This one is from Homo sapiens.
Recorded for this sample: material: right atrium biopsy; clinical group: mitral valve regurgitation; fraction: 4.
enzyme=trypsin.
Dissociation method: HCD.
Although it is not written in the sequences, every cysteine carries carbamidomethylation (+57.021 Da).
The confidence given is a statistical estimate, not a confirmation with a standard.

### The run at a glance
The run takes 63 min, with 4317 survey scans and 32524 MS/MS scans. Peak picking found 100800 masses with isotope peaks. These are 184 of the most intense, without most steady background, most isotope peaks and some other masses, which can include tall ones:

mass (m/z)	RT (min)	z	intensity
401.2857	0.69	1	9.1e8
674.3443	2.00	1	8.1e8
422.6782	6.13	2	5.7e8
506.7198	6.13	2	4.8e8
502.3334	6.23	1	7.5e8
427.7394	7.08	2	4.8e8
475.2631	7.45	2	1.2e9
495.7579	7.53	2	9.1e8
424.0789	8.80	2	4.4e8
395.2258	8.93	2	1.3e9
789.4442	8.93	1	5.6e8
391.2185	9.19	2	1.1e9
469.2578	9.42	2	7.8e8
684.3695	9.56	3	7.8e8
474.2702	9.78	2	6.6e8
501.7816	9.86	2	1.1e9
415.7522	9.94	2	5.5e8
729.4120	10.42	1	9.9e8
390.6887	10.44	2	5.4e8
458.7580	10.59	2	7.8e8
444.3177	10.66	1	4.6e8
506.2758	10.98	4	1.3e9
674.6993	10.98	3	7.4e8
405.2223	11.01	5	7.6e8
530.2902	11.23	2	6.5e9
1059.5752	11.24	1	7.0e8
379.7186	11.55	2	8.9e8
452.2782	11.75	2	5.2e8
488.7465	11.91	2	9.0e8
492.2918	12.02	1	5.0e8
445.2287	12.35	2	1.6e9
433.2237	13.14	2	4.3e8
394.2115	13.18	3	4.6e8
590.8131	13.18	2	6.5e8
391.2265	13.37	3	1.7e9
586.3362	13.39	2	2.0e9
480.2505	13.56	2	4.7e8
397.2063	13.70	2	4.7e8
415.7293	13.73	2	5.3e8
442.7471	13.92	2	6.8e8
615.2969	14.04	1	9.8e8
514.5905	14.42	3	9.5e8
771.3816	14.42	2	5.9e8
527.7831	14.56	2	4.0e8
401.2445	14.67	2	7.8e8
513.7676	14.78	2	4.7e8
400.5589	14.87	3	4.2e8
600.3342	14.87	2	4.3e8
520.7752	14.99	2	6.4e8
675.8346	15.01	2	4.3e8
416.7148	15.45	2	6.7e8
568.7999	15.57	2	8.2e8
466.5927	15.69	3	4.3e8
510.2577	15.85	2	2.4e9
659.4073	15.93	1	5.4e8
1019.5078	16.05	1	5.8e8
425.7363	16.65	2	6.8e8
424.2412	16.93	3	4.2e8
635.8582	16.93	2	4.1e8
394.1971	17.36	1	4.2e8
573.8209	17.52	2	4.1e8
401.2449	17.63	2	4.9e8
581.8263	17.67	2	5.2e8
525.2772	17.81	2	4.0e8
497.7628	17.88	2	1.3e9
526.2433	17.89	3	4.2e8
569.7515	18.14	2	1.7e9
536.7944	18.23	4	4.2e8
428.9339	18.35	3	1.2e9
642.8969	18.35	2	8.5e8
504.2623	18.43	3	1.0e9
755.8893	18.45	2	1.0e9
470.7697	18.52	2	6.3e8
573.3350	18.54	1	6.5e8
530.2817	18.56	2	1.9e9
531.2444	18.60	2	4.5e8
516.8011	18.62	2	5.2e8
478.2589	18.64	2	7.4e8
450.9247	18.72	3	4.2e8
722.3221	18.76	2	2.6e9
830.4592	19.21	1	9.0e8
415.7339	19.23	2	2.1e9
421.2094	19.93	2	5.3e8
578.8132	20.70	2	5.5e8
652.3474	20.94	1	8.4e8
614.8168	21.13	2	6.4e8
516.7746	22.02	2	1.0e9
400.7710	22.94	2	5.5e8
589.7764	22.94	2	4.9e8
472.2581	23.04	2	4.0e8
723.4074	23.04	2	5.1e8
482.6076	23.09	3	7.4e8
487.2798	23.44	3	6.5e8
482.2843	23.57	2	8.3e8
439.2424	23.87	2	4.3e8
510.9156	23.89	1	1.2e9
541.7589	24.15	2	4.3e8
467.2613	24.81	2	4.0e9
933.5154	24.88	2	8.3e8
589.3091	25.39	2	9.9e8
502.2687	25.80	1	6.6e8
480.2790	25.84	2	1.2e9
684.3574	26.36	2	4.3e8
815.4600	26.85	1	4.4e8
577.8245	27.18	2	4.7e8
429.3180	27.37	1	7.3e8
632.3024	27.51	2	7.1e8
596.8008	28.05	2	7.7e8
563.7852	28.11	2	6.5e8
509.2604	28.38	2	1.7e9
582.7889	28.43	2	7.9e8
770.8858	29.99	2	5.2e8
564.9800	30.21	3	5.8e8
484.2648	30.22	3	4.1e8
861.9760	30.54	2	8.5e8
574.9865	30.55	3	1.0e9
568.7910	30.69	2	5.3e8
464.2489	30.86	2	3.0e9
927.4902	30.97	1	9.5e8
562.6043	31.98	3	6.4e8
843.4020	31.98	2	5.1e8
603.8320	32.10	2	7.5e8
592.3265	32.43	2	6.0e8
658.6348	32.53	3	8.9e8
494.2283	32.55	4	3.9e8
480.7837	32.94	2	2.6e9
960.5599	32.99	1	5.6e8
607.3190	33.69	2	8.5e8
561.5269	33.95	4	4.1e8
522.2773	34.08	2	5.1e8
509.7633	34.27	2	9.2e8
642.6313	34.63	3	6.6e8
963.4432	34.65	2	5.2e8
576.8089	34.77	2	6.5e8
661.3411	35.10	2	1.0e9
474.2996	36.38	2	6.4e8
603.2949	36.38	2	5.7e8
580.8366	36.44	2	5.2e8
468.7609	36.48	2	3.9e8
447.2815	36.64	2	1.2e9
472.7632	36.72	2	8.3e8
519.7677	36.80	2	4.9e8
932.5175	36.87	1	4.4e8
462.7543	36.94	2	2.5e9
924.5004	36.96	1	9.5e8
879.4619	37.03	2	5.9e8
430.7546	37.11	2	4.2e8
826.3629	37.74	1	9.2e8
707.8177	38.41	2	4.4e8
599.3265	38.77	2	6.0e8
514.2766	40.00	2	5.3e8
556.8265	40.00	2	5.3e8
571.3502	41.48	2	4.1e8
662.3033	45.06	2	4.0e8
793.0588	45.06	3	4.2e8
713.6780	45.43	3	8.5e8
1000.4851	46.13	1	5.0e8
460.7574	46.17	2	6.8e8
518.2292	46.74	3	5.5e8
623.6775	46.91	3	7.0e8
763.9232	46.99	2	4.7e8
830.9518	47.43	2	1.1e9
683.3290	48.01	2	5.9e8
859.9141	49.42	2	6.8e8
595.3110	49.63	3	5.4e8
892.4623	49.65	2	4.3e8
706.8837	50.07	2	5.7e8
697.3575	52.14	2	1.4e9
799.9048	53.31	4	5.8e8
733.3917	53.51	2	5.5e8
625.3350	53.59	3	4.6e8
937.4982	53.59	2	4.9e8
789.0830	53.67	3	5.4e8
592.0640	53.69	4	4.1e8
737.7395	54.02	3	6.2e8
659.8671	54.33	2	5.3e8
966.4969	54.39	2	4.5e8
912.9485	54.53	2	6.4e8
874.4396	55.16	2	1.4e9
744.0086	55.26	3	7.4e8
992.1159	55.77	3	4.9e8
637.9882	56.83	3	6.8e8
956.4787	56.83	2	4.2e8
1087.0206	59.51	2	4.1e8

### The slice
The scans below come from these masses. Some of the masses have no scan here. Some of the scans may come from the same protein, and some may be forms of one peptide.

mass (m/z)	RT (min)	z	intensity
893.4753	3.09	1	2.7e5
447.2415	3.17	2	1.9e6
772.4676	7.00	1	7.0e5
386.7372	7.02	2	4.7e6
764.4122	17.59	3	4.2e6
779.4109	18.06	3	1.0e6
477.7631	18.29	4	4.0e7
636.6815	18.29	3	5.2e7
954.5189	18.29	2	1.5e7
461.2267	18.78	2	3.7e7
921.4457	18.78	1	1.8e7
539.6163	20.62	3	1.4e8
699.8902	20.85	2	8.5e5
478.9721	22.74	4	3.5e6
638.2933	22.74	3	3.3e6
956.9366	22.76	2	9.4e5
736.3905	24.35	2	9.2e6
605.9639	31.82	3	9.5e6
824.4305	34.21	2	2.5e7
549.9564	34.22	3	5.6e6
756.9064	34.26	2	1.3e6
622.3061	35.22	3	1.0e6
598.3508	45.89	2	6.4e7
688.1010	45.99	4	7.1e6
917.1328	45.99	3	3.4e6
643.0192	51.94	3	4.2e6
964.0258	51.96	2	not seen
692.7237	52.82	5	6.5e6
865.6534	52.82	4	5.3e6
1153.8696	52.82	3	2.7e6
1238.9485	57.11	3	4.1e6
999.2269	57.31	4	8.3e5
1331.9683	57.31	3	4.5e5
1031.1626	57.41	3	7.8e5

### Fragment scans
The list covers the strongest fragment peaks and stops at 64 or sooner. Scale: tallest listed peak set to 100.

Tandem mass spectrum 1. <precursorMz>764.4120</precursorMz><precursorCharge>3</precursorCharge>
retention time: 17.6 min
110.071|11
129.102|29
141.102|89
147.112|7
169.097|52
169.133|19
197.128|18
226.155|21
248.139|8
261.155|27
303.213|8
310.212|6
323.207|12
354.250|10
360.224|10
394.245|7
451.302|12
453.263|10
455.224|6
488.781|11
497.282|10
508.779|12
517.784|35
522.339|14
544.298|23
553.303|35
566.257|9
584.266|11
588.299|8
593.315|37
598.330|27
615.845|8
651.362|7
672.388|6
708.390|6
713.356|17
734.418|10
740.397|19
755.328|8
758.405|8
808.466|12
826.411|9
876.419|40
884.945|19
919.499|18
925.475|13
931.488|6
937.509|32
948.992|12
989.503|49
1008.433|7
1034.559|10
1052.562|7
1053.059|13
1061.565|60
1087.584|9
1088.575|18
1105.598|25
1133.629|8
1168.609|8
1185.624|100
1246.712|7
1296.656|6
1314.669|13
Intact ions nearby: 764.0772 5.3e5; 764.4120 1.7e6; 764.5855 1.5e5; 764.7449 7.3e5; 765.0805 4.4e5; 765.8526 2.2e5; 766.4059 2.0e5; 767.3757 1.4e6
Annotation: none made
Proposed peptide: no peptide assigned

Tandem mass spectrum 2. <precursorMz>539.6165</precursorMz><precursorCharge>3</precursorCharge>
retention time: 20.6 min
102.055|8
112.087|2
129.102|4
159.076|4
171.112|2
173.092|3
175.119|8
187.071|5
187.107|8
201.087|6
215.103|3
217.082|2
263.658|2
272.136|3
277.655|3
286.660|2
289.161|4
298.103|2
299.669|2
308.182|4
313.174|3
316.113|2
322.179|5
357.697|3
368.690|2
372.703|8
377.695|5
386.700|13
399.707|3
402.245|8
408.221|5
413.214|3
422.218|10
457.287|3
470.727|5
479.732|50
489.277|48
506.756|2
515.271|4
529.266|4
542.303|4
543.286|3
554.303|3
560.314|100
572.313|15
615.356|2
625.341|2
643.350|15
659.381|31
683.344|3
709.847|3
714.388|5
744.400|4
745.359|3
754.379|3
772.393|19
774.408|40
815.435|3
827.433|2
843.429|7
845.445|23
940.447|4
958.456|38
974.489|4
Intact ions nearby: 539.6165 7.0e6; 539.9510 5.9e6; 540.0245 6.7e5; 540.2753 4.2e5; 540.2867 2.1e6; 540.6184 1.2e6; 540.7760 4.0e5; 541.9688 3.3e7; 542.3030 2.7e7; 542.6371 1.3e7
Annotation: none made
Proposed peptide: not identified

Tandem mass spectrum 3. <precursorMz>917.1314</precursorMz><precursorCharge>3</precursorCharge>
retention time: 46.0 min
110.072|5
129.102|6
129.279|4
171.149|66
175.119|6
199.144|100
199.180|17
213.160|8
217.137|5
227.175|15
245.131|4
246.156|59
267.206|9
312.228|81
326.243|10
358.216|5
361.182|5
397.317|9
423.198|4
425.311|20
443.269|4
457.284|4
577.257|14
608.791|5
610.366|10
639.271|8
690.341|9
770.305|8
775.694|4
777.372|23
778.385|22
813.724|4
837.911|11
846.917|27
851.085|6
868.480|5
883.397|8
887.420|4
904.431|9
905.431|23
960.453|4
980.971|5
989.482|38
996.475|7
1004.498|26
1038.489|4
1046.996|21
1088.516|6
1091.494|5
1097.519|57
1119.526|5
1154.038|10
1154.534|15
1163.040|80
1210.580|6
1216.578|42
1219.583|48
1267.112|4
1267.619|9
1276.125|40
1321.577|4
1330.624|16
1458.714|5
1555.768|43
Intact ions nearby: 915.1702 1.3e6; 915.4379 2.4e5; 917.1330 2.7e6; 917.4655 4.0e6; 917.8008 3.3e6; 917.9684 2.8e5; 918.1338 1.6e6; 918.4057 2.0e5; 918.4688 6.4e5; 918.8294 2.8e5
Annotation:
175.119,y(1)
246.156,y(2)
361.182,y(3)
577.257,y(5)
690.341,y(6)
777.372,y(7)
905.431,y(8)
1004.498,y(9)
1119.526,y(10)
1216.578,y(11)
608.791,y(11) 2+
1330.624,y(12)
1458.714,y(13)
1555.768,y(14)
778.385,y(14) 2+
846.917,y(15) 2+
904.431,y(16) 2+
989.482,y(18) 2+
1046.996,y(19) 2+
1097.519,y(20) 2+
1163.040,y(21) 2+
1219.583,y(22) 2+
1276.125,y(23) 2+
851.085,y(23) 3+
199.144,b(2)
312.228,b(3)
425.311,b(4)
887.420,y(8)-H2O
837.911,y(15)-H2O 2+
980.971,y(18)-NH3 2+
1038.489,y(19)-NH3 2+
1088.516,y(20)-H2O 2+
1154.038,y(21)-H2O 2+
1154.534,y(21)-NH3 2+
1210.580,y(22)-H2O 2+
1267.112,y(23)-H2O 2+
1267.619,y(23)-NH3 2+
171.149,a(2)
397.317,a(4)
199.180,int. LL-CO
213.160,int. VL
217.137,int. LM-CO
227.175,int. LL
245.131,int. LM
326.243,int. VLL
358.216,int. LLM
423.198,int. GIDH
457.284,int. VLLM
110.072,Imm-H
Proposed peptide: VVLLMTDGIDHPKNPDVQSISEDAR (firm, 99%)

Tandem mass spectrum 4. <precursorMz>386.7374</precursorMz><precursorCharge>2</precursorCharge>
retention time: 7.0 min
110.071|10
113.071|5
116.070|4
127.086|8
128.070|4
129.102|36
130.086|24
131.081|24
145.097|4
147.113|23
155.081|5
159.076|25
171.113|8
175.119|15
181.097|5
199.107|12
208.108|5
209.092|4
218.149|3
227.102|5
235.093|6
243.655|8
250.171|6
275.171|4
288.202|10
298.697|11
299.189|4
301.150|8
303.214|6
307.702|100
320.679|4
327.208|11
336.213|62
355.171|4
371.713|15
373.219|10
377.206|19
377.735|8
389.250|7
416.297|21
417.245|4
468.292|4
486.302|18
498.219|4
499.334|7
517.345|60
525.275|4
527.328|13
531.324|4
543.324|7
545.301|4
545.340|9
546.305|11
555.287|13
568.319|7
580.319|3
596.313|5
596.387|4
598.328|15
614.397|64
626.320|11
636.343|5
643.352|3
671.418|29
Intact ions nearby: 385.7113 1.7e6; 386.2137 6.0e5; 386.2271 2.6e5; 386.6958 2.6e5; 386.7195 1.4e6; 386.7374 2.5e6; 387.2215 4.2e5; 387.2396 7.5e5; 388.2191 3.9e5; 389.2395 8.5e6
Annotation:
147.113,y(1)
303.214,y(2)
416.297,y(3)
517.345,y(4)
614.397,y(5)
307.702,y(5) 2+
671.418,y(6)
336.213,y(6) 2+
159.076,b(2)
129.102,y(1)-H2O
130.086,y(1)-NH3
499.334,y(4)-H2O
250.171,y(4)-H2O 2+
596.387,y(5)-H2O
298.697,y(5)-H2O 2+
299.189,y(5)-NH3 2+
327.208,y(6)-H2O 2+
131.081,a(2)
377.735,parent-H2O 2+
127.086,int. GP-CO
155.081,int. GP
171.113,int. PT-CO
181.097,int. PT-H2O
199.107,int. PT
468.292,int. PTLR
Proposed peptide: TGPTLRK (firm, 99%)

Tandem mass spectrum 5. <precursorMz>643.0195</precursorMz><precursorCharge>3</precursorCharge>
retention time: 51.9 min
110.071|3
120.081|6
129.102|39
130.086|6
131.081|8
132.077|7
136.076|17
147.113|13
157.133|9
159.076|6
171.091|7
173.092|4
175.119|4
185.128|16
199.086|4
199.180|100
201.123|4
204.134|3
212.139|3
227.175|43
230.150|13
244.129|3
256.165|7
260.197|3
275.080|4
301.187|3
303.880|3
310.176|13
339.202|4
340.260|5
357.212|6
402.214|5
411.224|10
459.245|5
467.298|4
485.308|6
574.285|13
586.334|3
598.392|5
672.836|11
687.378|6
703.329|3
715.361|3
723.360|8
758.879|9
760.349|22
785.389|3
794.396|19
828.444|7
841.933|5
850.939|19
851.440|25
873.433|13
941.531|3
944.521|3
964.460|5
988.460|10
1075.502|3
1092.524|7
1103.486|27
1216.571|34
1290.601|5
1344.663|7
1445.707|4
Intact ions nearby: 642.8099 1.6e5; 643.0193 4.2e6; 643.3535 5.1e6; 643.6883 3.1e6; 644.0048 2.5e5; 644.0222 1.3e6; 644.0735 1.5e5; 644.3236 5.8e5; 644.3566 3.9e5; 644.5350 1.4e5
Annotation:
147.113,y(1)
310.176,y(2)
411.224,y(3)
574.285,y(4)
703.329,y(5)
760.349,y(6)
873.433,y(7)
988.460,y(8)
1103.486,y(9)
1216.571,y(10)
1344.663,y(11)
672.836,y(11) 2+
1445.707,y(12)
723.360,y(12) 2+
758.879,y(13) 2+
794.396,y(14) 2+
850.939,y(15) 2+
227.175,b(2)
340.260,b(3)
129.102,y(1)-H2O
130.086,y(1)-NH3
785.389,y(14)-H2O 2+
841.933,y(15)-H2O 2+
199.180,a(2)
157.133,int. IA-CO
173.092,int. AT
185.128,int. IA
212.139,int. TK-H2O
230.150,int. TK
244.129,int. AAT
256.165,int. IAA
301.187,int. ATK
357.212,int. KLD
136.076,Imm-Y
851.440,y(15) 2+ M+1
Proposed peptide: LIIAATKLDDIGEYTYK (firm, 99%)

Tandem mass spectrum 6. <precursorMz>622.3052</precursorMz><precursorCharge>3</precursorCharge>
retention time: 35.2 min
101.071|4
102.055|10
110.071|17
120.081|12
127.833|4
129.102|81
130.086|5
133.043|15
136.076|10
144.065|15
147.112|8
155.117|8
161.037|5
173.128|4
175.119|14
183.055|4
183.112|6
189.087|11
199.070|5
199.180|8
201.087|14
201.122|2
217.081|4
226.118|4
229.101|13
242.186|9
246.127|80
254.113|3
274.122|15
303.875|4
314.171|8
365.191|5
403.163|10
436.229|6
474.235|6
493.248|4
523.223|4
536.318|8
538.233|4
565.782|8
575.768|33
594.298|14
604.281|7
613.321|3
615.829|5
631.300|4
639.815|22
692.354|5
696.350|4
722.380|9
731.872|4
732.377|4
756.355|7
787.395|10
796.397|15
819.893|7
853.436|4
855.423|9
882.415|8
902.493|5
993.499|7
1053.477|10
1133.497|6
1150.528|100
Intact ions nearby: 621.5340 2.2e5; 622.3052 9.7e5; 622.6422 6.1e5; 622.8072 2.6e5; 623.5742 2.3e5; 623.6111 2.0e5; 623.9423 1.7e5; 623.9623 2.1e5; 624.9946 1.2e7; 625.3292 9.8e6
Annotation:
175.119,y(1)
536.318,y(4)
722.380,y(6)
882.415,y(7)
1053.477,y(9)
1150.528,y(10)
575.768,y(10) 2+
639.815,y(11) 2+
696.350,y(12) 2+
731.872,y(13) 2+
796.397,y(14) 2+
274.122,b(2)
403.163,b(3)
1133.497,y(10)-NH3
631.300,y(11)-NH3 2+
787.395,y(14)-H2O 2+
133.043,a(1)
246.127,a(2)
201.087,int. EA
242.186,int. LK
314.171,int. LEA
102.055,Imm-E
136.076,Imm-Y
732.377,y(13) 2+ M+1
Proposed peptide: CLEALKPGNCGEYVVR (firm, 99%)

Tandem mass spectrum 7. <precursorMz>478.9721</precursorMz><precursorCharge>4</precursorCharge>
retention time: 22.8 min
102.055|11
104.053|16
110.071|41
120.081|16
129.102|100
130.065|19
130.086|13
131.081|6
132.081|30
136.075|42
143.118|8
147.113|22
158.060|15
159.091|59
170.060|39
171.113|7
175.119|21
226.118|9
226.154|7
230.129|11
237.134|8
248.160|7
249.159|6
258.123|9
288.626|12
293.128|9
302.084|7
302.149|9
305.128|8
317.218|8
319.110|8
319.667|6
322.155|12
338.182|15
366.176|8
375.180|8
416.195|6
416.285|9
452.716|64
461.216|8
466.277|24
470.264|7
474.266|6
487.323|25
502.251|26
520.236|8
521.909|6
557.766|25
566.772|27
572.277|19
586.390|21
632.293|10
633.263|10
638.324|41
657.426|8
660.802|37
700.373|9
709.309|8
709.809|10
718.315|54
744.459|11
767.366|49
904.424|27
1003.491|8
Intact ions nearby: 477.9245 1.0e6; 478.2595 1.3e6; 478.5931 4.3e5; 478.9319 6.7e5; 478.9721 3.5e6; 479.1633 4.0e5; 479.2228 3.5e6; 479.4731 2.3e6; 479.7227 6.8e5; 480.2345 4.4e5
Annotation:
175.119,y(1)
338.182,y(2)
466.277,y(3)
638.324,y(5)
319.667,y(5) 2+
767.366,y(6)
904.424,y(7)
452.716,y(7) 2+
302.149,y(7) 3+
1003.491,y(8)
502.251,y(8) 2+
566.772,y(9) 2+
632.293,y(10) 2+
660.802,y(11) 2+
718.315,y(12) 2+
521.909,y(13) 3+
375.180,y(6)-H2O 2+
557.766,y(9)-H2O 2+
709.309,y(12)-H2O 2+
709.809,y(12)-NH3 2+
461.216,b(3)-NH3
288.626,b(4)-NH3 2+
633.263,b(5)-NH3
322.155,a(2)
237.134,int. VH
366.176,int. EVH
102.055,Imm-E
104.053,Imm-M
110.071,Imm-H
136.075,Imm-Y
159.091,Imm-W
Proposed peptide: WYKDGMEVHEGDKYR (firm, 99%)

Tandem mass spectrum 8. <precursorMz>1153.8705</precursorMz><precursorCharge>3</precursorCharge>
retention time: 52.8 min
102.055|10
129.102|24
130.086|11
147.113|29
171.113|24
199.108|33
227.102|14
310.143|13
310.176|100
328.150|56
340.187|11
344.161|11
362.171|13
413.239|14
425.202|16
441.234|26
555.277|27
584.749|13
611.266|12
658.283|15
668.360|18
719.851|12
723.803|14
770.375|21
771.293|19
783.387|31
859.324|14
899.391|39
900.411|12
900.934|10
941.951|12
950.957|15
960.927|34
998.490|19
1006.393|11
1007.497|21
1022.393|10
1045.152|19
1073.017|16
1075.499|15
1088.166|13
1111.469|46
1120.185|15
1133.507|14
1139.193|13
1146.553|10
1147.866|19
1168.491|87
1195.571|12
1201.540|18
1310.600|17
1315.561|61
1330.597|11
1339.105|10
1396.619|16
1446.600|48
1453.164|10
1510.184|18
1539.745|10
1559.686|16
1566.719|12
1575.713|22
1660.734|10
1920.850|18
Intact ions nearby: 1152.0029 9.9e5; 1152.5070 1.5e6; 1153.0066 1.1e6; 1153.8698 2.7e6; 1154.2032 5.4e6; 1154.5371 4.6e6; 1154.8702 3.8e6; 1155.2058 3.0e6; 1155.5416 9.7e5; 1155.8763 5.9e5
Annotation:
147.113,y(1)
310.176,y(2)
425.202,y(3)
611.266,y(5)
771.293,y(6)
899.391,y(7)
1111.469,y(9)
1168.491,y(10)
584.749,y(10) 2+
1315.561,y(11)
658.283,y(11) 2+
1446.600,y(12)
723.803,y(12) 2+
1559.686,y(13)
1660.734,y(14)
1920.850,y(16)
960.927,y(16) 2+
1075.499,y(18) 2+
1201.540,y(20) 2+
1339.105,y(22) 2+
1396.619,y(23) 2+
1453.164,y(24) 2+
1510.184,y(25) 2+
1566.719,y(26) 2+
1120.185,y(28) 3+
199.108,b(2)
328.150,b(3)
441.234,b(4)
555.277,b(5)
668.360,b(6)
783.387,b(7)
1195.571,b(10)
1310.600,b(11)
719.851,b(12) 2+
1539.745,b(13)
770.375,b(13) 2+
950.957,b(16) 2+
1007.497,b(17) 2+
1073.017,b(18) 2+
1146.553,b(19) 2+
1575.713,b(27) 2+
129.102,y(1)-H2O
130.086,y(1)-NH3
1330.597,y(22)-NH3 2+
310.143,b(3)-H2O
941.951,b(16)-H2O 2+
998.490,b(17)-H2O 2+
171.113,a(2)
413.239,a(4)
1147.866,parent-H2O 3+
227.102,int. PE
340.187,int. PEL
344.161,int. TPY-H2O
362.171,int. TPY
102.055,Imm-E
Proposed peptide: TPELNLDQFHDKTPYTIMFGPDKCGEDYK (firm, 99%)

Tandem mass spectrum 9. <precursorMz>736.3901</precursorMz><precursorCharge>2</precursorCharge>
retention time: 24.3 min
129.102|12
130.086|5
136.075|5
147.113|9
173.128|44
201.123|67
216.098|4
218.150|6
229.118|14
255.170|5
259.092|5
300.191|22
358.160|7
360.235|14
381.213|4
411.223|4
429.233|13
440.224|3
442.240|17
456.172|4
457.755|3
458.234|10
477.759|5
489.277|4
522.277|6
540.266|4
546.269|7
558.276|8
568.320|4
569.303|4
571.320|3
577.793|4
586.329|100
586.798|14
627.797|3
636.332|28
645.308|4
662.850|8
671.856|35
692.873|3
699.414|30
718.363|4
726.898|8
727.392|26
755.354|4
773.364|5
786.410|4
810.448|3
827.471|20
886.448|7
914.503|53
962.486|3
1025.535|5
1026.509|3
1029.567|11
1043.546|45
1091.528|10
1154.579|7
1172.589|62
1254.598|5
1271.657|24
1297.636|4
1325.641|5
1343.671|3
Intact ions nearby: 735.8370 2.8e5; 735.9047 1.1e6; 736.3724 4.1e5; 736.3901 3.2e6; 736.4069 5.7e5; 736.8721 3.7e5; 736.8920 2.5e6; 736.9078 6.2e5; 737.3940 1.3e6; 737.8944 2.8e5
Annotation:
147.113,y(1)
360.235,y(3)
489.277,y(4)
586.329,y(5)
699.414,y(6)
827.471,y(7)
914.503,y(8)
457.755,y(8) 2+
1043.546,y(9)
522.277,y(9) 2+
1172.589,y(10)
586.798,y(10) 2+
1271.657,y(11)
636.332,y(11) 2+
692.873,y(12) 2+
201.123,b(2)
300.191,b(3)
429.233,b(4)
558.276,b(5)
645.308,b(6)
773.364,b(7)
886.448,b(8)
129.102,y(1)-H2O
130.086,y(1)-NH3
568.320,y(5)-H2O
569.303,y(5)-NH3
810.448,y(7)-NH3
1025.535,y(9)-H2O
1154.579,y(10)-H2O
577.793,y(10)-H2O 2+
411.223,b(4)-H2O
540.266,b(5)-H2O
755.354,b(7)-H2O
173.128,a(2)
727.392,parent-H2O 2+
216.098,int. SQ
229.118,int. VE
259.092,int. EE
358.160,int. VEE
440.224,int. PEGR
Proposed peptide: SLVEESQLPEGRK (firm, 99%)

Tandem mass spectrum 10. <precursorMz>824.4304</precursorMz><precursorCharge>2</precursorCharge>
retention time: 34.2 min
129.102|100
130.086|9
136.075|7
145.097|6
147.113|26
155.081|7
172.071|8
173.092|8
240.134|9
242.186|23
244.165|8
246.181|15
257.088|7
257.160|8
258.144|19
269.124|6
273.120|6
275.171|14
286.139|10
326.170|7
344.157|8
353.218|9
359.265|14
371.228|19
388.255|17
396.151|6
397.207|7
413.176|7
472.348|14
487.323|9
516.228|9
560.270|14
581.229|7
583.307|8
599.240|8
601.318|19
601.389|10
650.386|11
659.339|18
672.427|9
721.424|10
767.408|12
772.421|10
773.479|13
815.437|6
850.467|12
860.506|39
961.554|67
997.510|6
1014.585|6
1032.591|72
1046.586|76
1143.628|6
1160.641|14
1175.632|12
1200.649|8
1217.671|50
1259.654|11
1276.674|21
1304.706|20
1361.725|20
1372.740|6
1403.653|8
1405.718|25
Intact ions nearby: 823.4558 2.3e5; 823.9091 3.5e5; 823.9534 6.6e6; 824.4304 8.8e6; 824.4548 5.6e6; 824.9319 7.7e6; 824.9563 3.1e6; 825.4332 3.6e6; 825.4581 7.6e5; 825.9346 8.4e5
Annotation:
147.113,y(1)
246.181,y(2)
359.265,y(3)
472.348,y(4)
601.389,y(5)
672.427,y(6)
773.479,y(7)
860.506,y(8)
961.554,y(9)
1032.591,y(10)
1160.641,y(11)
1217.671,y(12)
1304.706,y(13)
1361.725,y(14)
173.092,b(2)
344.157,b(4)
129.102,y(1)-H2O
130.086,y(1)-NH3
1014.585,y(10)-H2O
1143.628,y(11)-NH3
1200.649,y(12)-NH3
155.081,b(2)-H2O
269.124,b(3)-H2O
413.176,b(5)-H2O
599.240,b(7)-NH3
145.097,a(2)
172.071,int. NG
273.120,int. TNG
Proposed peptide: ATNGSGQATSTAELLVK (firm, 99%)
Probably co-isolated: LKETEPVEAYVIQK/2 at m/z 823.95, with b(2) 242.186, y(2) 275.171, b(3) 371.228, y(3) 388.255, y(4) 487.323, b(5) 601.318, y(5) 650.386, y(6) 721.424, y(7) 850.467, y(9) 1046.586, y(10) 1175.632, b(11) 1259.654, y(11) 1276.674, b(12) 1372.740, y(12) 1405.718

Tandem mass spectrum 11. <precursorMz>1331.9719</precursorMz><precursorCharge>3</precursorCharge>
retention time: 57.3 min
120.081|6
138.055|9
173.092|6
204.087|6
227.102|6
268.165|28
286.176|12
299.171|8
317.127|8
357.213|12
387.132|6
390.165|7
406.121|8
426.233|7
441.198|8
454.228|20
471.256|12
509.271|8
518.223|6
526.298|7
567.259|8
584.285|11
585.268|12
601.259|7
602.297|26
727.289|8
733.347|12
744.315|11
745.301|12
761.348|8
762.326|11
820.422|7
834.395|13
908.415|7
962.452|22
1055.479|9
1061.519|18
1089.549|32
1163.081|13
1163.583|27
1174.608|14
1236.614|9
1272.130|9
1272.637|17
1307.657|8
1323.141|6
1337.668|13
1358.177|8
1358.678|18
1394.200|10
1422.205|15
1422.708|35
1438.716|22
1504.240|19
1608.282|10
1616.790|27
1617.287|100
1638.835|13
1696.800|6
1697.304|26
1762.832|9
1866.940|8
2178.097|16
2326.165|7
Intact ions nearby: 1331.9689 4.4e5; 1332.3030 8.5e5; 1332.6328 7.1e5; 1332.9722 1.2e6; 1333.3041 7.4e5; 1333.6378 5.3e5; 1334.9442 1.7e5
Annotation:
733.347,y(6)
834.395,y(7)
962.452,y(8)
1061.519,y(9)
1174.608,y(10)
1337.668,y(11)
1438.716,y(12)
1638.835,y(14)
1866.940,y(16)
2178.097,y(19)
1089.549,y(19) 2+
1163.081,y(20) 2+
1236.614,y(21) 2+
1272.130,y(22) 2+
1307.657,y(23) 2+
1358.177,y(24) 2+
1422.205,y(26) 2+
1616.790,y(29) 2+
1696.800,y(30) 2+
173.092,b(2)
286.176,b(3)
357.213,b(4)
471.256,b(5)
602.297,b(6)
762.326,b(7)
1608.282,y(29)-NH3 2+
268.165,b(3)-H2O
454.228,b(5)-NH3
584.285,b(6)-H2O
585.268,b(6)-NH3
744.315,b(7)-H2O
745.301,b(7)-NH3
227.102,int. PE
299.171,int. IAN
317.127,int. ANM
387.132,int. CPE
390.165,int. PEY
406.121,int. NMC
441.198,int. PVDE
518.223,int. PEYGA
120.081,Imm-F
1163.583,y(20) 2+ M+1
1272.637,y(22) 2+ M+1
1358.678,y(24) 2+ M+1
1422.708,y(26) 2+ M+1
1617.287,y(29) 2+ M+1
Proposed peptide: ATIANMCPEYGATAAFFPVDEVSITYLVQTGRDEEK (firm, 99%)

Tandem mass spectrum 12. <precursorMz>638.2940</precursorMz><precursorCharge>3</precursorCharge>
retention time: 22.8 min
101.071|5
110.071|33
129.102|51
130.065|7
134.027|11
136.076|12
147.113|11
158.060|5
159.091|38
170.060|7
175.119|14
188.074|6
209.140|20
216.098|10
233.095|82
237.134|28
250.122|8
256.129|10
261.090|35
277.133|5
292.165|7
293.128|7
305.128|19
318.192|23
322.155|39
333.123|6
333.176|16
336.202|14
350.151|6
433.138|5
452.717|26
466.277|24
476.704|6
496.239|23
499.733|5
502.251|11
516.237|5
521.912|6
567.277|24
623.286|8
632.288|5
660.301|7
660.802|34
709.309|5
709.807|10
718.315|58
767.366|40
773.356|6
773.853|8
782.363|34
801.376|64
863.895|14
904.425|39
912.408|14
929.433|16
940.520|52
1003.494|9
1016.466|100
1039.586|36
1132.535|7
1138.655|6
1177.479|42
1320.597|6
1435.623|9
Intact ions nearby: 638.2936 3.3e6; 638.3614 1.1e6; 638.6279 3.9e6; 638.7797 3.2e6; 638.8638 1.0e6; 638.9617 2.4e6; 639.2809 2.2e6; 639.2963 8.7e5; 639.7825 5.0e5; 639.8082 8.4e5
The same neutral mass as scan 7, at another charge and at about the same time. Recurring here: that scan's y(7), y(7) 2+, y(8), y(8) 2+, y(10) 2+, y(11) 2+, y(12) 2+ and y(13) 3+.
Annotation:
175.119,y(1)
466.277,y(3)
767.366,y(6)
904.425,y(7)
452.717,y(7) 2+
1003.494,y(8)
502.251,y(8) 2+
1132.535,y(9)
632.288,y(10) 2+
1320.597,y(11)
660.802,y(11) 2+
1435.623,y(12)
718.315,y(12) 2+
782.363,y(13) 2+
521.912,y(13) 3+
863.895,y(14) 2+
350.151,b(2)
623.286,y(10)-H2O 2+
709.309,y(12)-H2O 2+
709.807,y(12)-NH3 2+
773.356,y(13)-H2O 2+
773.853,y(13)-NH3 2+
322.155,a(2)
433.138,int. DGME
110.071,Imm-H
136.076,Imm-Y
159.091,Imm-W
Proposed peptide: WYKDGMEVHEGDKYR (firm, 99%)

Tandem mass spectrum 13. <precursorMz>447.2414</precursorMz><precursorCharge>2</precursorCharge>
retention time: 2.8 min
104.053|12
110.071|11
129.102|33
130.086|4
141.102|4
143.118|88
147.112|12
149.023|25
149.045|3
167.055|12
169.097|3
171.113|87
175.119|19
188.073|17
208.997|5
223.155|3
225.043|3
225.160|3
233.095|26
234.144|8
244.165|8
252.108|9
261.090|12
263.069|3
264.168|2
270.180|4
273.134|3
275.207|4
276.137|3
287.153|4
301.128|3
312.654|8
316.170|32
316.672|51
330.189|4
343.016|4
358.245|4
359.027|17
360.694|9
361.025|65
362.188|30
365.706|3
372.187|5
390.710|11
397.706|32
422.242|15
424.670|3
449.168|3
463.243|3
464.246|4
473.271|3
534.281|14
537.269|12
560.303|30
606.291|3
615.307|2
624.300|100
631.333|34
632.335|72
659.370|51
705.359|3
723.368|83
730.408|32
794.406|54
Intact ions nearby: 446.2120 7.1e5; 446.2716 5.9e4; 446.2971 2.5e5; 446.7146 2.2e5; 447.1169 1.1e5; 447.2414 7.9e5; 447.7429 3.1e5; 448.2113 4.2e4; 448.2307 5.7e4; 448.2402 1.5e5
Annotation:
147.112,y(1)
275.207,y(2)
422.242,y(3)
537.269,y(4)
624.300,y(5)
312.654,y(5) 2+
723.368,y(6)
362.188,y(6) 2+
794.406,y(7)
397.706,y(7) 2+
171.113,b(2)
270.180,b(3)
129.102,y(1)-H2O
130.086,y(1)-NH3
358.245,y(3)-CH4SO
473.271,y(4)-CH4SO
560.303,y(5)-CH4SO
606.291,y(5)-H2O
659.370,y(6)-CH4SO
705.359,y(6)-H2O
330.189,y(6)-CH4SO 2+
730.408,y(7)-CH4SO
365.706,y(7)-CH4SO 2+
143.118,a(2)
263.069,int. DM[+15.9949]
276.137,int. M[+15.9949]K
449.168,int. VSDM[+15.9949]
104.053,Imm-M
Proposed peptide: VAVSDM[+15.9949]KK (firm, 99%)

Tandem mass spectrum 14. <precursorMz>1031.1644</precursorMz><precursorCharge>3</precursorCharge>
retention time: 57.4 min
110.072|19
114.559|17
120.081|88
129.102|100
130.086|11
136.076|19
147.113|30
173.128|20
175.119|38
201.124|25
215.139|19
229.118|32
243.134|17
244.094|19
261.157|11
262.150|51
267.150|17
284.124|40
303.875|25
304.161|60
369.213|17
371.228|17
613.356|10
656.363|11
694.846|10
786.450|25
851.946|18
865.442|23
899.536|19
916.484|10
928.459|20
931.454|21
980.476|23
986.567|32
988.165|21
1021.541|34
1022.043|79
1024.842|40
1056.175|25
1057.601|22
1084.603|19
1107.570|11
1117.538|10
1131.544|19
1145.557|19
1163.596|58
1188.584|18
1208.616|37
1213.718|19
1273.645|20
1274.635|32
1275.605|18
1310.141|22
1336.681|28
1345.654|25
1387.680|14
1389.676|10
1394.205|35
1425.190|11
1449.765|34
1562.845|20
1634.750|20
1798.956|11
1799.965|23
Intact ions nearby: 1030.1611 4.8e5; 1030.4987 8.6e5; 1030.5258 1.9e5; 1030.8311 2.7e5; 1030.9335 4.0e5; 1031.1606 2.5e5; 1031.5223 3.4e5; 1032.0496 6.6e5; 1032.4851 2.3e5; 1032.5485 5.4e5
Annotation: none made
Proposed peptide: no confident match
Some peaks fit a peptide that may have been co-isolated: ELKELLQTELSGFLDAQK/2 at m/z 1031.56, with y(1) 147.113, b(2) 243.134, b(3) 371.228, b(5) 613.356, y(8) 865.442, y(10) 1107.570, y(11) 1208.616, y(12) 1336.681, y(13) 1449.765, y(14) 1562.845

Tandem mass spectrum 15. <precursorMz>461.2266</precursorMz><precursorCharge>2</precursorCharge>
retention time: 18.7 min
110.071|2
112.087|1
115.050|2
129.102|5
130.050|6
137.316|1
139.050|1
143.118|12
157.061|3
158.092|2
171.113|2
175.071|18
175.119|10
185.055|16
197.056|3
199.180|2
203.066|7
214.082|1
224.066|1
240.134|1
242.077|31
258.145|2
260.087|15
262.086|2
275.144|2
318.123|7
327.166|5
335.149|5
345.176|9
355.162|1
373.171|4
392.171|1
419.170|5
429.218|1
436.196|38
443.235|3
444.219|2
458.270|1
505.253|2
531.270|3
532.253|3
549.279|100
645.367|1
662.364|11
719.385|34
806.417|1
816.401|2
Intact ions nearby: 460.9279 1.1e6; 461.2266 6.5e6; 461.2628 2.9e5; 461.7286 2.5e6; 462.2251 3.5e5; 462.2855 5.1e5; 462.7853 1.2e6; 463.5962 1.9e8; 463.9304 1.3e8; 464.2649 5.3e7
Annotation:
175.119,y(1)
335.149,y(2)
436.196,y(3)
549.279,y(4)
275.144,y(4) 2+
662.364,y(5)
719.385,y(6)
806.417,y(7)
203.066,b(2)
260.087,b(3)
373.171,b(4)
158.092,y(1)-NH3
318.123,y(2)-NH3
419.170,y(3)-NH3
531.270,y(4)-H2O
532.253,y(4)-NH3
185.055,b(2)-H2O
242.077,b(3)-H2O
355.162,b(4)-H2O
175.071,a(2)
345.176,a(4)
143.118,int. GI-CO
171.113,int. GI
240.134,int. SGI-H2O
258.145,int. SGI
262.086,int. TC
112.087,Imm-R-NH3
Proposed peptide: DSGIITCR (firm, 99%)

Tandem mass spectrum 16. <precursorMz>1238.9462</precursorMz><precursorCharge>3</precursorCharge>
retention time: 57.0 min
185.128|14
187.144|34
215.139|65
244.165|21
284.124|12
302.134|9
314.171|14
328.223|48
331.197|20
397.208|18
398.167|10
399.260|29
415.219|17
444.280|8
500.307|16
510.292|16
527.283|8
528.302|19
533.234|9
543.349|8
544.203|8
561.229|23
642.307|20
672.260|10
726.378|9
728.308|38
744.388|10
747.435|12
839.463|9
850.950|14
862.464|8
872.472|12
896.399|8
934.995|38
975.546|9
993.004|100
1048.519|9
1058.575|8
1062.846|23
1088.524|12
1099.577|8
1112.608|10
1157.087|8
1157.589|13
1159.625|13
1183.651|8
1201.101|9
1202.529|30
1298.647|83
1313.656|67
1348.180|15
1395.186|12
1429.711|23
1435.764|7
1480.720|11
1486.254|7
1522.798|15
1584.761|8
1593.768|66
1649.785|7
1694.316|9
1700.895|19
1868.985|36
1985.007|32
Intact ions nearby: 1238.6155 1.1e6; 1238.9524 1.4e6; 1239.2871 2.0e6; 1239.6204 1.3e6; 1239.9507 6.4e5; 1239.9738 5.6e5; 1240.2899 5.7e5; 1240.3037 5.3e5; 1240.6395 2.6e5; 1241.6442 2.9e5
Annotation:
244.165,y(2)
331.197,y(3)
444.280,y(4)
543.349,y(5)
872.472,y(8)
1058.575,y(10)
1159.625,y(11)
1435.764,y(13)
1522.798,y(14)
1985.007,y(18)
993.004,y(18) 2+
1157.589,y(21) 2+
1201.101,y(22) 2+
1395.186,y(25) 2+
1480.720,y(27) 2+
1593.768,y(29) 2+
215.139,b(2)
328.223,b(3)
399.260,b(4)
528.302,b(5)
1088.524,b(10)
314.171,y(3)-NH3
1048.519,y(19)-H2O 2+
1584.761,y(29)-H2O 2+
1649.785,y(30)-NH3 2+
510.292,b(5)-H2O
187.144,a(2)
500.307,a(5)
185.128,int. LA
284.124,int. PEG
398.167,int. PEGN
561.229,int. PEGNY
642.307,int. PQSSIE
Proposed peptide: TLLAEPEGNYPQSSIEPPMHSYLTSVAEEVLSPK via the M+1 peak (firm, 99%)

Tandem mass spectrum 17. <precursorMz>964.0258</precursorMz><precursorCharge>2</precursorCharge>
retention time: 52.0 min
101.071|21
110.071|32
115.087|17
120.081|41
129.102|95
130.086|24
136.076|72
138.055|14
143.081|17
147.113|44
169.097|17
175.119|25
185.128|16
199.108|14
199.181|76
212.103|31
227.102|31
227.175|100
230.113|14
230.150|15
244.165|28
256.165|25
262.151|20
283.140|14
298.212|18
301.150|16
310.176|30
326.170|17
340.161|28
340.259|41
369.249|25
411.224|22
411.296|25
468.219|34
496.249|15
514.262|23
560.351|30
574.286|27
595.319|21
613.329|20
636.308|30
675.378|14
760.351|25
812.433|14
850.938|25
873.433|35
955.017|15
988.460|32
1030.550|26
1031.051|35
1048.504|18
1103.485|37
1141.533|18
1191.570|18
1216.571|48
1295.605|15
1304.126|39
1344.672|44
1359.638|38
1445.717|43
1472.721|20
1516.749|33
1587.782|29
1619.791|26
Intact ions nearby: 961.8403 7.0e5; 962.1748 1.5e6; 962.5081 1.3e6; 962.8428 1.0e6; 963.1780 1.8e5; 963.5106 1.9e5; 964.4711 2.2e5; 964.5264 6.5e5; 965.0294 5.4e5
The same neutral mass as scan 5, in a different charge state and at about the same time. Recurring here: that scan's y(6), y(7), y(8), y(9), y(10), y(11), y(12) and y(15) 2+.
Annotation:
147.113,y(1)
310.176,y(2)
411.224,y(3)
574.286,y(4)
760.351,y(6)
873.433,y(7)
988.460,y(8)
1103.485,y(9)
1216.571,y(10)
1344.672,y(11)
1445.717,y(12)
1516.749,y(13)
1587.782,y(14)
850.938,y(15) 2+
227.175,b(2)
340.259,b(3)
411.296,b(4)
129.102,y(1)-H2O
130.086,y(1)-NH3
199.181,a(2)
955.017,parent-H2O 2+
115.087,int. AA-CO
143.081,int. AA
185.128,int. IA
230.150,int. TK
256.165,int. IAA
298.212,int. IIA
369.249,int. IIAA
136.076,Imm-Y
Proposed peptide: LIIAATKLDDIGEYTYK (firm, 99%)

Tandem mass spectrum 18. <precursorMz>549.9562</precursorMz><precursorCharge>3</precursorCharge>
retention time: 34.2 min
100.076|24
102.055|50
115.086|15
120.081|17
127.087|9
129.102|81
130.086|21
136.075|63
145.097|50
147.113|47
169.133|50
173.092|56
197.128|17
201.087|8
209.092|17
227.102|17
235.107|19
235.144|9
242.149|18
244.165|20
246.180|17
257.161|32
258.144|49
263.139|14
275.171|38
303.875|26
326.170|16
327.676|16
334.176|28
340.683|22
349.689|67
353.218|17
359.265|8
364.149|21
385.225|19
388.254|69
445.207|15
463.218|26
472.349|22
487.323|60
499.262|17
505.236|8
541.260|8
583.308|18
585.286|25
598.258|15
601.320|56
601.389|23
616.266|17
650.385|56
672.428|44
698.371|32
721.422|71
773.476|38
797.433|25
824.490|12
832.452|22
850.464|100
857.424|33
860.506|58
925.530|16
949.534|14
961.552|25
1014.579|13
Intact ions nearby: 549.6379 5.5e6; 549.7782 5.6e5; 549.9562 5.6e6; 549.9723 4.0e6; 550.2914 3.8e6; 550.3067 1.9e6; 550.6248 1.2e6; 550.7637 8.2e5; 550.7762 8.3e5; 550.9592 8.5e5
The same neutral mass as scan 10, at another charge and at about the same time. Recurring here: that scan's y(2), y(3), y(4), y(5), y(6), y(7), y(8) and y(9).
Annotation:
147.113,y(1)
246.180,y(2)
359.265,y(3)
472.349,y(4)
601.389,y(5)
672.428,y(6)
773.476,y(7)
860.506,y(8)
961.552,y(9)
173.092,b(2)
616.266,b(7)
129.102,y(1)-H2O
130.086,y(1)-NH3
1014.579,y(10)-H2O
598.258,b(7)-H2O
145.097,a(2)
102.055,Imm-E
Proposed peptide: ATNGSGQATSTAELLVK (firm, 99%)
Probably co-isolated: LKETEPVEAYVIQK/3 at m/z 549.64, with y(2) 275.171, y(3) 388.254, y(4) 487.323, b(5) 601.320, y(5) 650.385, b(6) 698.371, y(6) 721.422, b(7) 797.433, y(7) 850.464, y(8) 949.534

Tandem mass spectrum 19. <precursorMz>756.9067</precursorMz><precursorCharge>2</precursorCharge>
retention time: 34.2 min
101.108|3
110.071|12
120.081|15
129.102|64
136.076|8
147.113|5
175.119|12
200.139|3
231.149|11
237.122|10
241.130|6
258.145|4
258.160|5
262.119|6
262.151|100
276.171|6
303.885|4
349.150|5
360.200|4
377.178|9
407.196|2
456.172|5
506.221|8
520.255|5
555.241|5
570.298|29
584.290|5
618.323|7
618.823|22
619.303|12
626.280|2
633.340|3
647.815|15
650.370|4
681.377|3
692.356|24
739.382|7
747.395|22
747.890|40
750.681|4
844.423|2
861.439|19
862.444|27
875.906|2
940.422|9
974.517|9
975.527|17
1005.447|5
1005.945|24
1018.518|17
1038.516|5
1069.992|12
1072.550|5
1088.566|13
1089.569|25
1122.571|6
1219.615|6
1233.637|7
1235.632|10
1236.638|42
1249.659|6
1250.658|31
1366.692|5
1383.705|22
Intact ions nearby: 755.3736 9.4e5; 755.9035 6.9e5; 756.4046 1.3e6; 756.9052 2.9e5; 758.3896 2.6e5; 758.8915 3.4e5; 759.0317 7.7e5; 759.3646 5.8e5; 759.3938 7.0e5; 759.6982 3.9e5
Annotation:
175.119,y(1)
262.151,y(2)
377.178,y(3)
506.221,y(4)
619.303,y(5)
747.395,y(6)
861.439,y(7)
974.517,y(8)
1088.566,y(9)
1235.632,y(10)
618.323,y(10) 2+
276.171,b(2)
650.370,b(5)
1249.659,b(10)
844.423,y(7)-NH3
258.160,b(2)-H2O
520.255,b(4)-NH3
633.340,b(5)-NH3
101.108,a(1)
120.081,Imm-F
618.823,y(10) 2+ M+1
862.444,y(7) M+1
975.527,y(8) M+1
1089.569,y(9) M+1
1236.638,y(10) M+1
1250.658,b(10) M+1
Proposed peptide: KFFNLNKLEDSR via the M+2 peak (firm, 99%)

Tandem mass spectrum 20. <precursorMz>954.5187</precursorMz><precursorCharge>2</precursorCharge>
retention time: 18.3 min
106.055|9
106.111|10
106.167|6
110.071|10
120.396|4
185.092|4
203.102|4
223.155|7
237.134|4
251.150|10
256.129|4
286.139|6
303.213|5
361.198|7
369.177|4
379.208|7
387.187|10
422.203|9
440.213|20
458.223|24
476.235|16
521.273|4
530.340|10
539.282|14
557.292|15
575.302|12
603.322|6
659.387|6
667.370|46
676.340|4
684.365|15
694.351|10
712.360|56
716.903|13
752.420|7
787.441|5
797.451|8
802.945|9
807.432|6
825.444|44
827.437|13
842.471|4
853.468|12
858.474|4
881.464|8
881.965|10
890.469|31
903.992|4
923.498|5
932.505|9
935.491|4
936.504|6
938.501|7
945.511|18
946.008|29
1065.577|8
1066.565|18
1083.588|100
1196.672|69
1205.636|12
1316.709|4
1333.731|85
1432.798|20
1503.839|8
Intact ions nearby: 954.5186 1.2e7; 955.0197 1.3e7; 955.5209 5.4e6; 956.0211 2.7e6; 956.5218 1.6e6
Annotation:
303.213,y(2)
530.340,y(4)
659.387,y(5)
787.441,y(6)
858.474,y(7)
1083.588,y(9)
1196.672,y(10)
1333.731,y(11)
667.370,y(11) 2+
1432.798,y(12)
716.903,y(12) 2+
1503.839,y(13)
752.420,y(13) 2+
802.945,y(14) 2+
853.468,y(15) 2+
903.992,y(16) 2+
203.102,b(2)
476.235,b(5)
575.302,b(6)
712.360,b(7)
825.444,b(8)
881.464,b(16) 2+
938.501,y(8)-NH3
1065.577,y(9)-H2O
1066.565,y(9)-NH3
1316.709,y(11)-NH3
185.092,b(2)-H2O
286.139,b(3)-H2O
387.187,b(4)-H2O
458.223,b(5)-H2O
557.292,b(6)-H2O
694.351,b(7)-H2O
807.432,b(8)-H2O
935.491,b(9)-H2O
684.365,a(7)
797.451,a(8)
945.511,parent-H2O 2+
946.008,parent-NH3 2+
223.155,int. HI-CO
237.134,int. VH
251.150,int. HI
379.208,int. HIQ
110.071,Imm-H
881.965,b(16) 2+ M+1
Proposed peptide: TTTTAVHIQPAQEQVRK (firm, 99%)

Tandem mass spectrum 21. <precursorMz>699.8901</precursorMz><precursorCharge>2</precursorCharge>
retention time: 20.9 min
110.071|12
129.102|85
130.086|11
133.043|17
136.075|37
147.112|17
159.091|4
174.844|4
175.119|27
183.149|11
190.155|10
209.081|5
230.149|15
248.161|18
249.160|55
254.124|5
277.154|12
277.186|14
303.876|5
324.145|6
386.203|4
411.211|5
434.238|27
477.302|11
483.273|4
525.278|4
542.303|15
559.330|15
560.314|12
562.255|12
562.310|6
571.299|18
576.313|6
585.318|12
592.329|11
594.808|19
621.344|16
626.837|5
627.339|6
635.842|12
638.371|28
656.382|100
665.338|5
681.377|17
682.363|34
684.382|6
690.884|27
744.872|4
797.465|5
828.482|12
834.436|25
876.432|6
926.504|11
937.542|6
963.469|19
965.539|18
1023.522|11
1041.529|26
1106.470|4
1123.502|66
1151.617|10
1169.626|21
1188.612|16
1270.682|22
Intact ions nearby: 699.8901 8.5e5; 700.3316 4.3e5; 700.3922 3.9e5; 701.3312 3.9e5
Annotation:
147.112,y(1)
248.161,y(2)
434.238,y(3)
571.299,y(4)
684.382,y(5)
797.465,y(6)
926.504,y(7)
1041.529,y(8)
1169.626,y(9)
585.318,y(9) 2+
1270.682,y(10)
635.842,y(10) 2+
230.149,b(2)
828.482,b(7)
965.539,b(8)
483.273,b(8) 2+
1151.617,b(9)
576.313,b(9) 2+
626.837,b(10) 2+
129.102,y(1)-H2O
130.086,y(1)-NH3
1023.522,y(8)-H2O
937.542,a(8)
690.884,parent-H2O 2+
110.071,Imm-H
159.091,Imm-W
627.339,b(10) 2+ M+1
Proposed peptide: KTKDELLHWTK (firm, 99%)

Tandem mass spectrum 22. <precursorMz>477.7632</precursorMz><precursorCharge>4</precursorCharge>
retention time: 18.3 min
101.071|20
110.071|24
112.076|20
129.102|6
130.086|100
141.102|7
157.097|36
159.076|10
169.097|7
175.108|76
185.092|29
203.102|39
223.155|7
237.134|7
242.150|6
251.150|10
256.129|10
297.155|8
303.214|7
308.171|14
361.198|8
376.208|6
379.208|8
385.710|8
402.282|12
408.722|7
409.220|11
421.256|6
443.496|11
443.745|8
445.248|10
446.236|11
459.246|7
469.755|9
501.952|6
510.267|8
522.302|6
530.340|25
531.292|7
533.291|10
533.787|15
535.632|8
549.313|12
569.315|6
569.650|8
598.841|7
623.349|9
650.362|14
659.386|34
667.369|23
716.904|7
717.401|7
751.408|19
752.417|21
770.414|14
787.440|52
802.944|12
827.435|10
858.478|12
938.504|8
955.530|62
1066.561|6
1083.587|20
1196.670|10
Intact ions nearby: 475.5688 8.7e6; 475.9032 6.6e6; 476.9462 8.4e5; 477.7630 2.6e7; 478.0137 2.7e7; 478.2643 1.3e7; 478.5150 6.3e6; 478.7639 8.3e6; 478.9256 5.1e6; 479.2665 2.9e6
The same neutral mass as scan 20, at another charge and at about the same time. The peaks in common include that scan's y(6), y(7), y(9), y(10), y(11) 2+, y(12) 2+, y(13) 2+ and y(14) 2+.
Annotation:
303.214,y(2)
402.282,y(3)
530.340,y(4)
659.386,y(5)
787.440,y(6)
858.478,y(7)
955.530,y(8)
1083.587,y(9)
1196.670,y(10)
598.841,y(10) 2+
667.369,y(11) 2+
445.248,y(11) 3+
716.904,y(12) 2+
752.417,y(13) 2+
501.952,y(13) 3+
802.944,y(14) 2+
535.632,y(14) 3+
569.315,y(15) 3+
203.102,b(2)
129.102,y(1)-H2O
130.086,y(1)-NH3
770.414,y(6)-NH3
385.710,y(6)-NH3 2+
938.504,y(8)-NH3
469.755,y(8)-NH3 2+
1066.561,y(9)-NH3
533.291,y(9)-H2O 2+
533.787,y(9)-NH3 2+
185.092,b(2)-H2O
175.108,a(2)
141.102,int. PA-CO
169.097,int. PA
223.155,int. HI-CO
237.134,int. VH
242.150,int. IQ
251.150,int. HI
297.155,int. QPA
308.171,int. AVH
379.208,int. HIQ
409.220,int. TAVH
421.256,int. AVHI
101.071,Imm-Q
110.071,Imm-H
569.650,y(15) 3+ M+1
717.401,y(12) 2+ M+1
Proposed peptide: TTTTAVHIQPAQEQVRK (firm, 99%)

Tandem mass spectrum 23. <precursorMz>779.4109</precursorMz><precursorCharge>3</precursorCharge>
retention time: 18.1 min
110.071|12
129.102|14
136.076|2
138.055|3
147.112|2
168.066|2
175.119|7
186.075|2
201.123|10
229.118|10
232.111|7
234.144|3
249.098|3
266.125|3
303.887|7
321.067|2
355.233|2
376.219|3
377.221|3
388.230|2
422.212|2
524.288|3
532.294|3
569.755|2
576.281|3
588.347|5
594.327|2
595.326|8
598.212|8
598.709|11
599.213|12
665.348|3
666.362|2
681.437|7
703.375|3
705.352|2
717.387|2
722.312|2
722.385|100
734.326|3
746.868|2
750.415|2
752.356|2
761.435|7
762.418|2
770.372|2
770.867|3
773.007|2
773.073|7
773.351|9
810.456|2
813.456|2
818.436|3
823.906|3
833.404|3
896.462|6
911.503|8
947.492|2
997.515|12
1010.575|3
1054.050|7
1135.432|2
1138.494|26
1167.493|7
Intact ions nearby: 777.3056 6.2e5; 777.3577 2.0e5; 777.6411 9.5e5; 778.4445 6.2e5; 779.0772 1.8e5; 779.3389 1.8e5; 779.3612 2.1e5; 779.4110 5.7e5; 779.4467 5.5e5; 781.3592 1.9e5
Annotation:
147.112,y(1)
810.456,y(6)
911.503,y(7)
1010.575,y(8)
896.462,y(14) 2+
997.515,y(16) 2+
665.348,y(16) 3+
1054.050,y(17) 2+
229.118,b(2)
129.102,y(1)-H2O
823.906,y(13)-NH3 2+
201.123,a(2)
773.073,parent-H2O 3+
110.071,Imm-H
Proposed peptide: EVITTKQEQMHVTHEQIRK via the M+1 peak (good, 90%)

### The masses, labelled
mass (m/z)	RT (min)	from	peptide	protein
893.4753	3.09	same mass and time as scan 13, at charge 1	VAVSDM[+15.9949]KK	ACO1
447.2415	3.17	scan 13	VAVSDM[+15.9949]KK	ACO1
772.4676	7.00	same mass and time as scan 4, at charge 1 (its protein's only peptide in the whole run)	TGPTLRK	MTIF3 (rests on one peptide)
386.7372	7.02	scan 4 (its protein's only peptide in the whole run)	TGPTLRK	MTIF3 (rests on one peptide)
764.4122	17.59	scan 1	unknown	-
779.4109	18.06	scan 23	EVITTKQEQMHVTHEQIRK via the M+1 peak	TTN
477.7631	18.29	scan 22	TTTTAVHIQPAQEQVRK	TTN
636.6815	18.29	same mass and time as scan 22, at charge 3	TTTTAVHIQPAQEQVRK	TTN
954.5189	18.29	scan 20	TTTTAVHIQPAQEQVRK	TTN
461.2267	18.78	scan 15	DSGIITCR	TTN
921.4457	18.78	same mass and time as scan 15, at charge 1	DSGIITCR	TTN
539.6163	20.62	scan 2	unknown	-
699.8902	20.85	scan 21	KTKDELLHWTK	TTN
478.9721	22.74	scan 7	WYKDGMEVHEGDKYR	TTN
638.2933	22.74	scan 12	WYKDGMEVHEGDKYR	TTN
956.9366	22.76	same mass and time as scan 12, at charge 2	WYKDGMEVHEGDKYR	TTN
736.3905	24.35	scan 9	SLVEESQLPEGRK	TTN
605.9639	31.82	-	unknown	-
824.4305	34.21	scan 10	ATNGSGQATSTAELLVK	TTN
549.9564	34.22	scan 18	ATNGSGQATSTAELLVK	TTN
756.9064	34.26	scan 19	KFFNLNKLEDSR via the M+2 peak	ACO1
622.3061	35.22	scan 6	CLEALKPGNCGEYVVR	COL28A1
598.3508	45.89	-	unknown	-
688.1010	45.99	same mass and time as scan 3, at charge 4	VVLLMTDGIDHPKNPDVQSISEDAR	COL28A1
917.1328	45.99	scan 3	VVLLMTDGIDHPKNPDVQSISEDAR	COL28A1
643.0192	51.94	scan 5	LIIAATKLDDIGEYTYK	TTN
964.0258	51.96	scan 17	LIIAATKLDDIGEYTYK	TTN
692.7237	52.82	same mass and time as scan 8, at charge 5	TPELNLDQFHDKTPYTIMFGPDKCGEDYK	CANX
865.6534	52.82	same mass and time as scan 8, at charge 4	TPELNLDQFHDKTPYTIMFGPDKCGEDYK	CANX
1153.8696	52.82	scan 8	TPELNLDQFHDKTPYTIMFGPDKCGEDYK	CANX
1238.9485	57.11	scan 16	TLLAEPEGNYPQSSIEPPMHSYLTSVAEEVLSPK via the M+1 peak	TTN
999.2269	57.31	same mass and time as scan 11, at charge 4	ATIANMCPEYGATAAFFPVDEVSITYLVQTGRDEEK	ACO1
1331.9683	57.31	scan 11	ATIANMCPEYGATAAFFPVDEVSITYLVQTGRDEEK	ACO1
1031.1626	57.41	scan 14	unknown	-

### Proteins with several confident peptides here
- Scans 3 and 6: 2 peptides of Collagen alpha-1(XXVIII) chain (COL28A1, Q2UY09). These scans cover residues 155-179 and 1072-1087 of its 1125 residues.
- Scans 5, 7, 9, 10, 12, 15, 16, 17, 18, 20, 21, 22 and 23: 9 peptides of Titin (TTN, Q8WZ42). These scans cover residues 82-98, 453-469, 497-515, 1771-1778, 1799-1811, 2033-2043, 2207-2221, 2676-2692 and 3887-3920 of its 34350 residues.
- Scans 11, 13 and 19: 3 peptides of Cytoplasmic aconitate hydratase (ACO1, P21399). These scans cover residues 20-31, 294-329 and 380-387 of its 889 residues.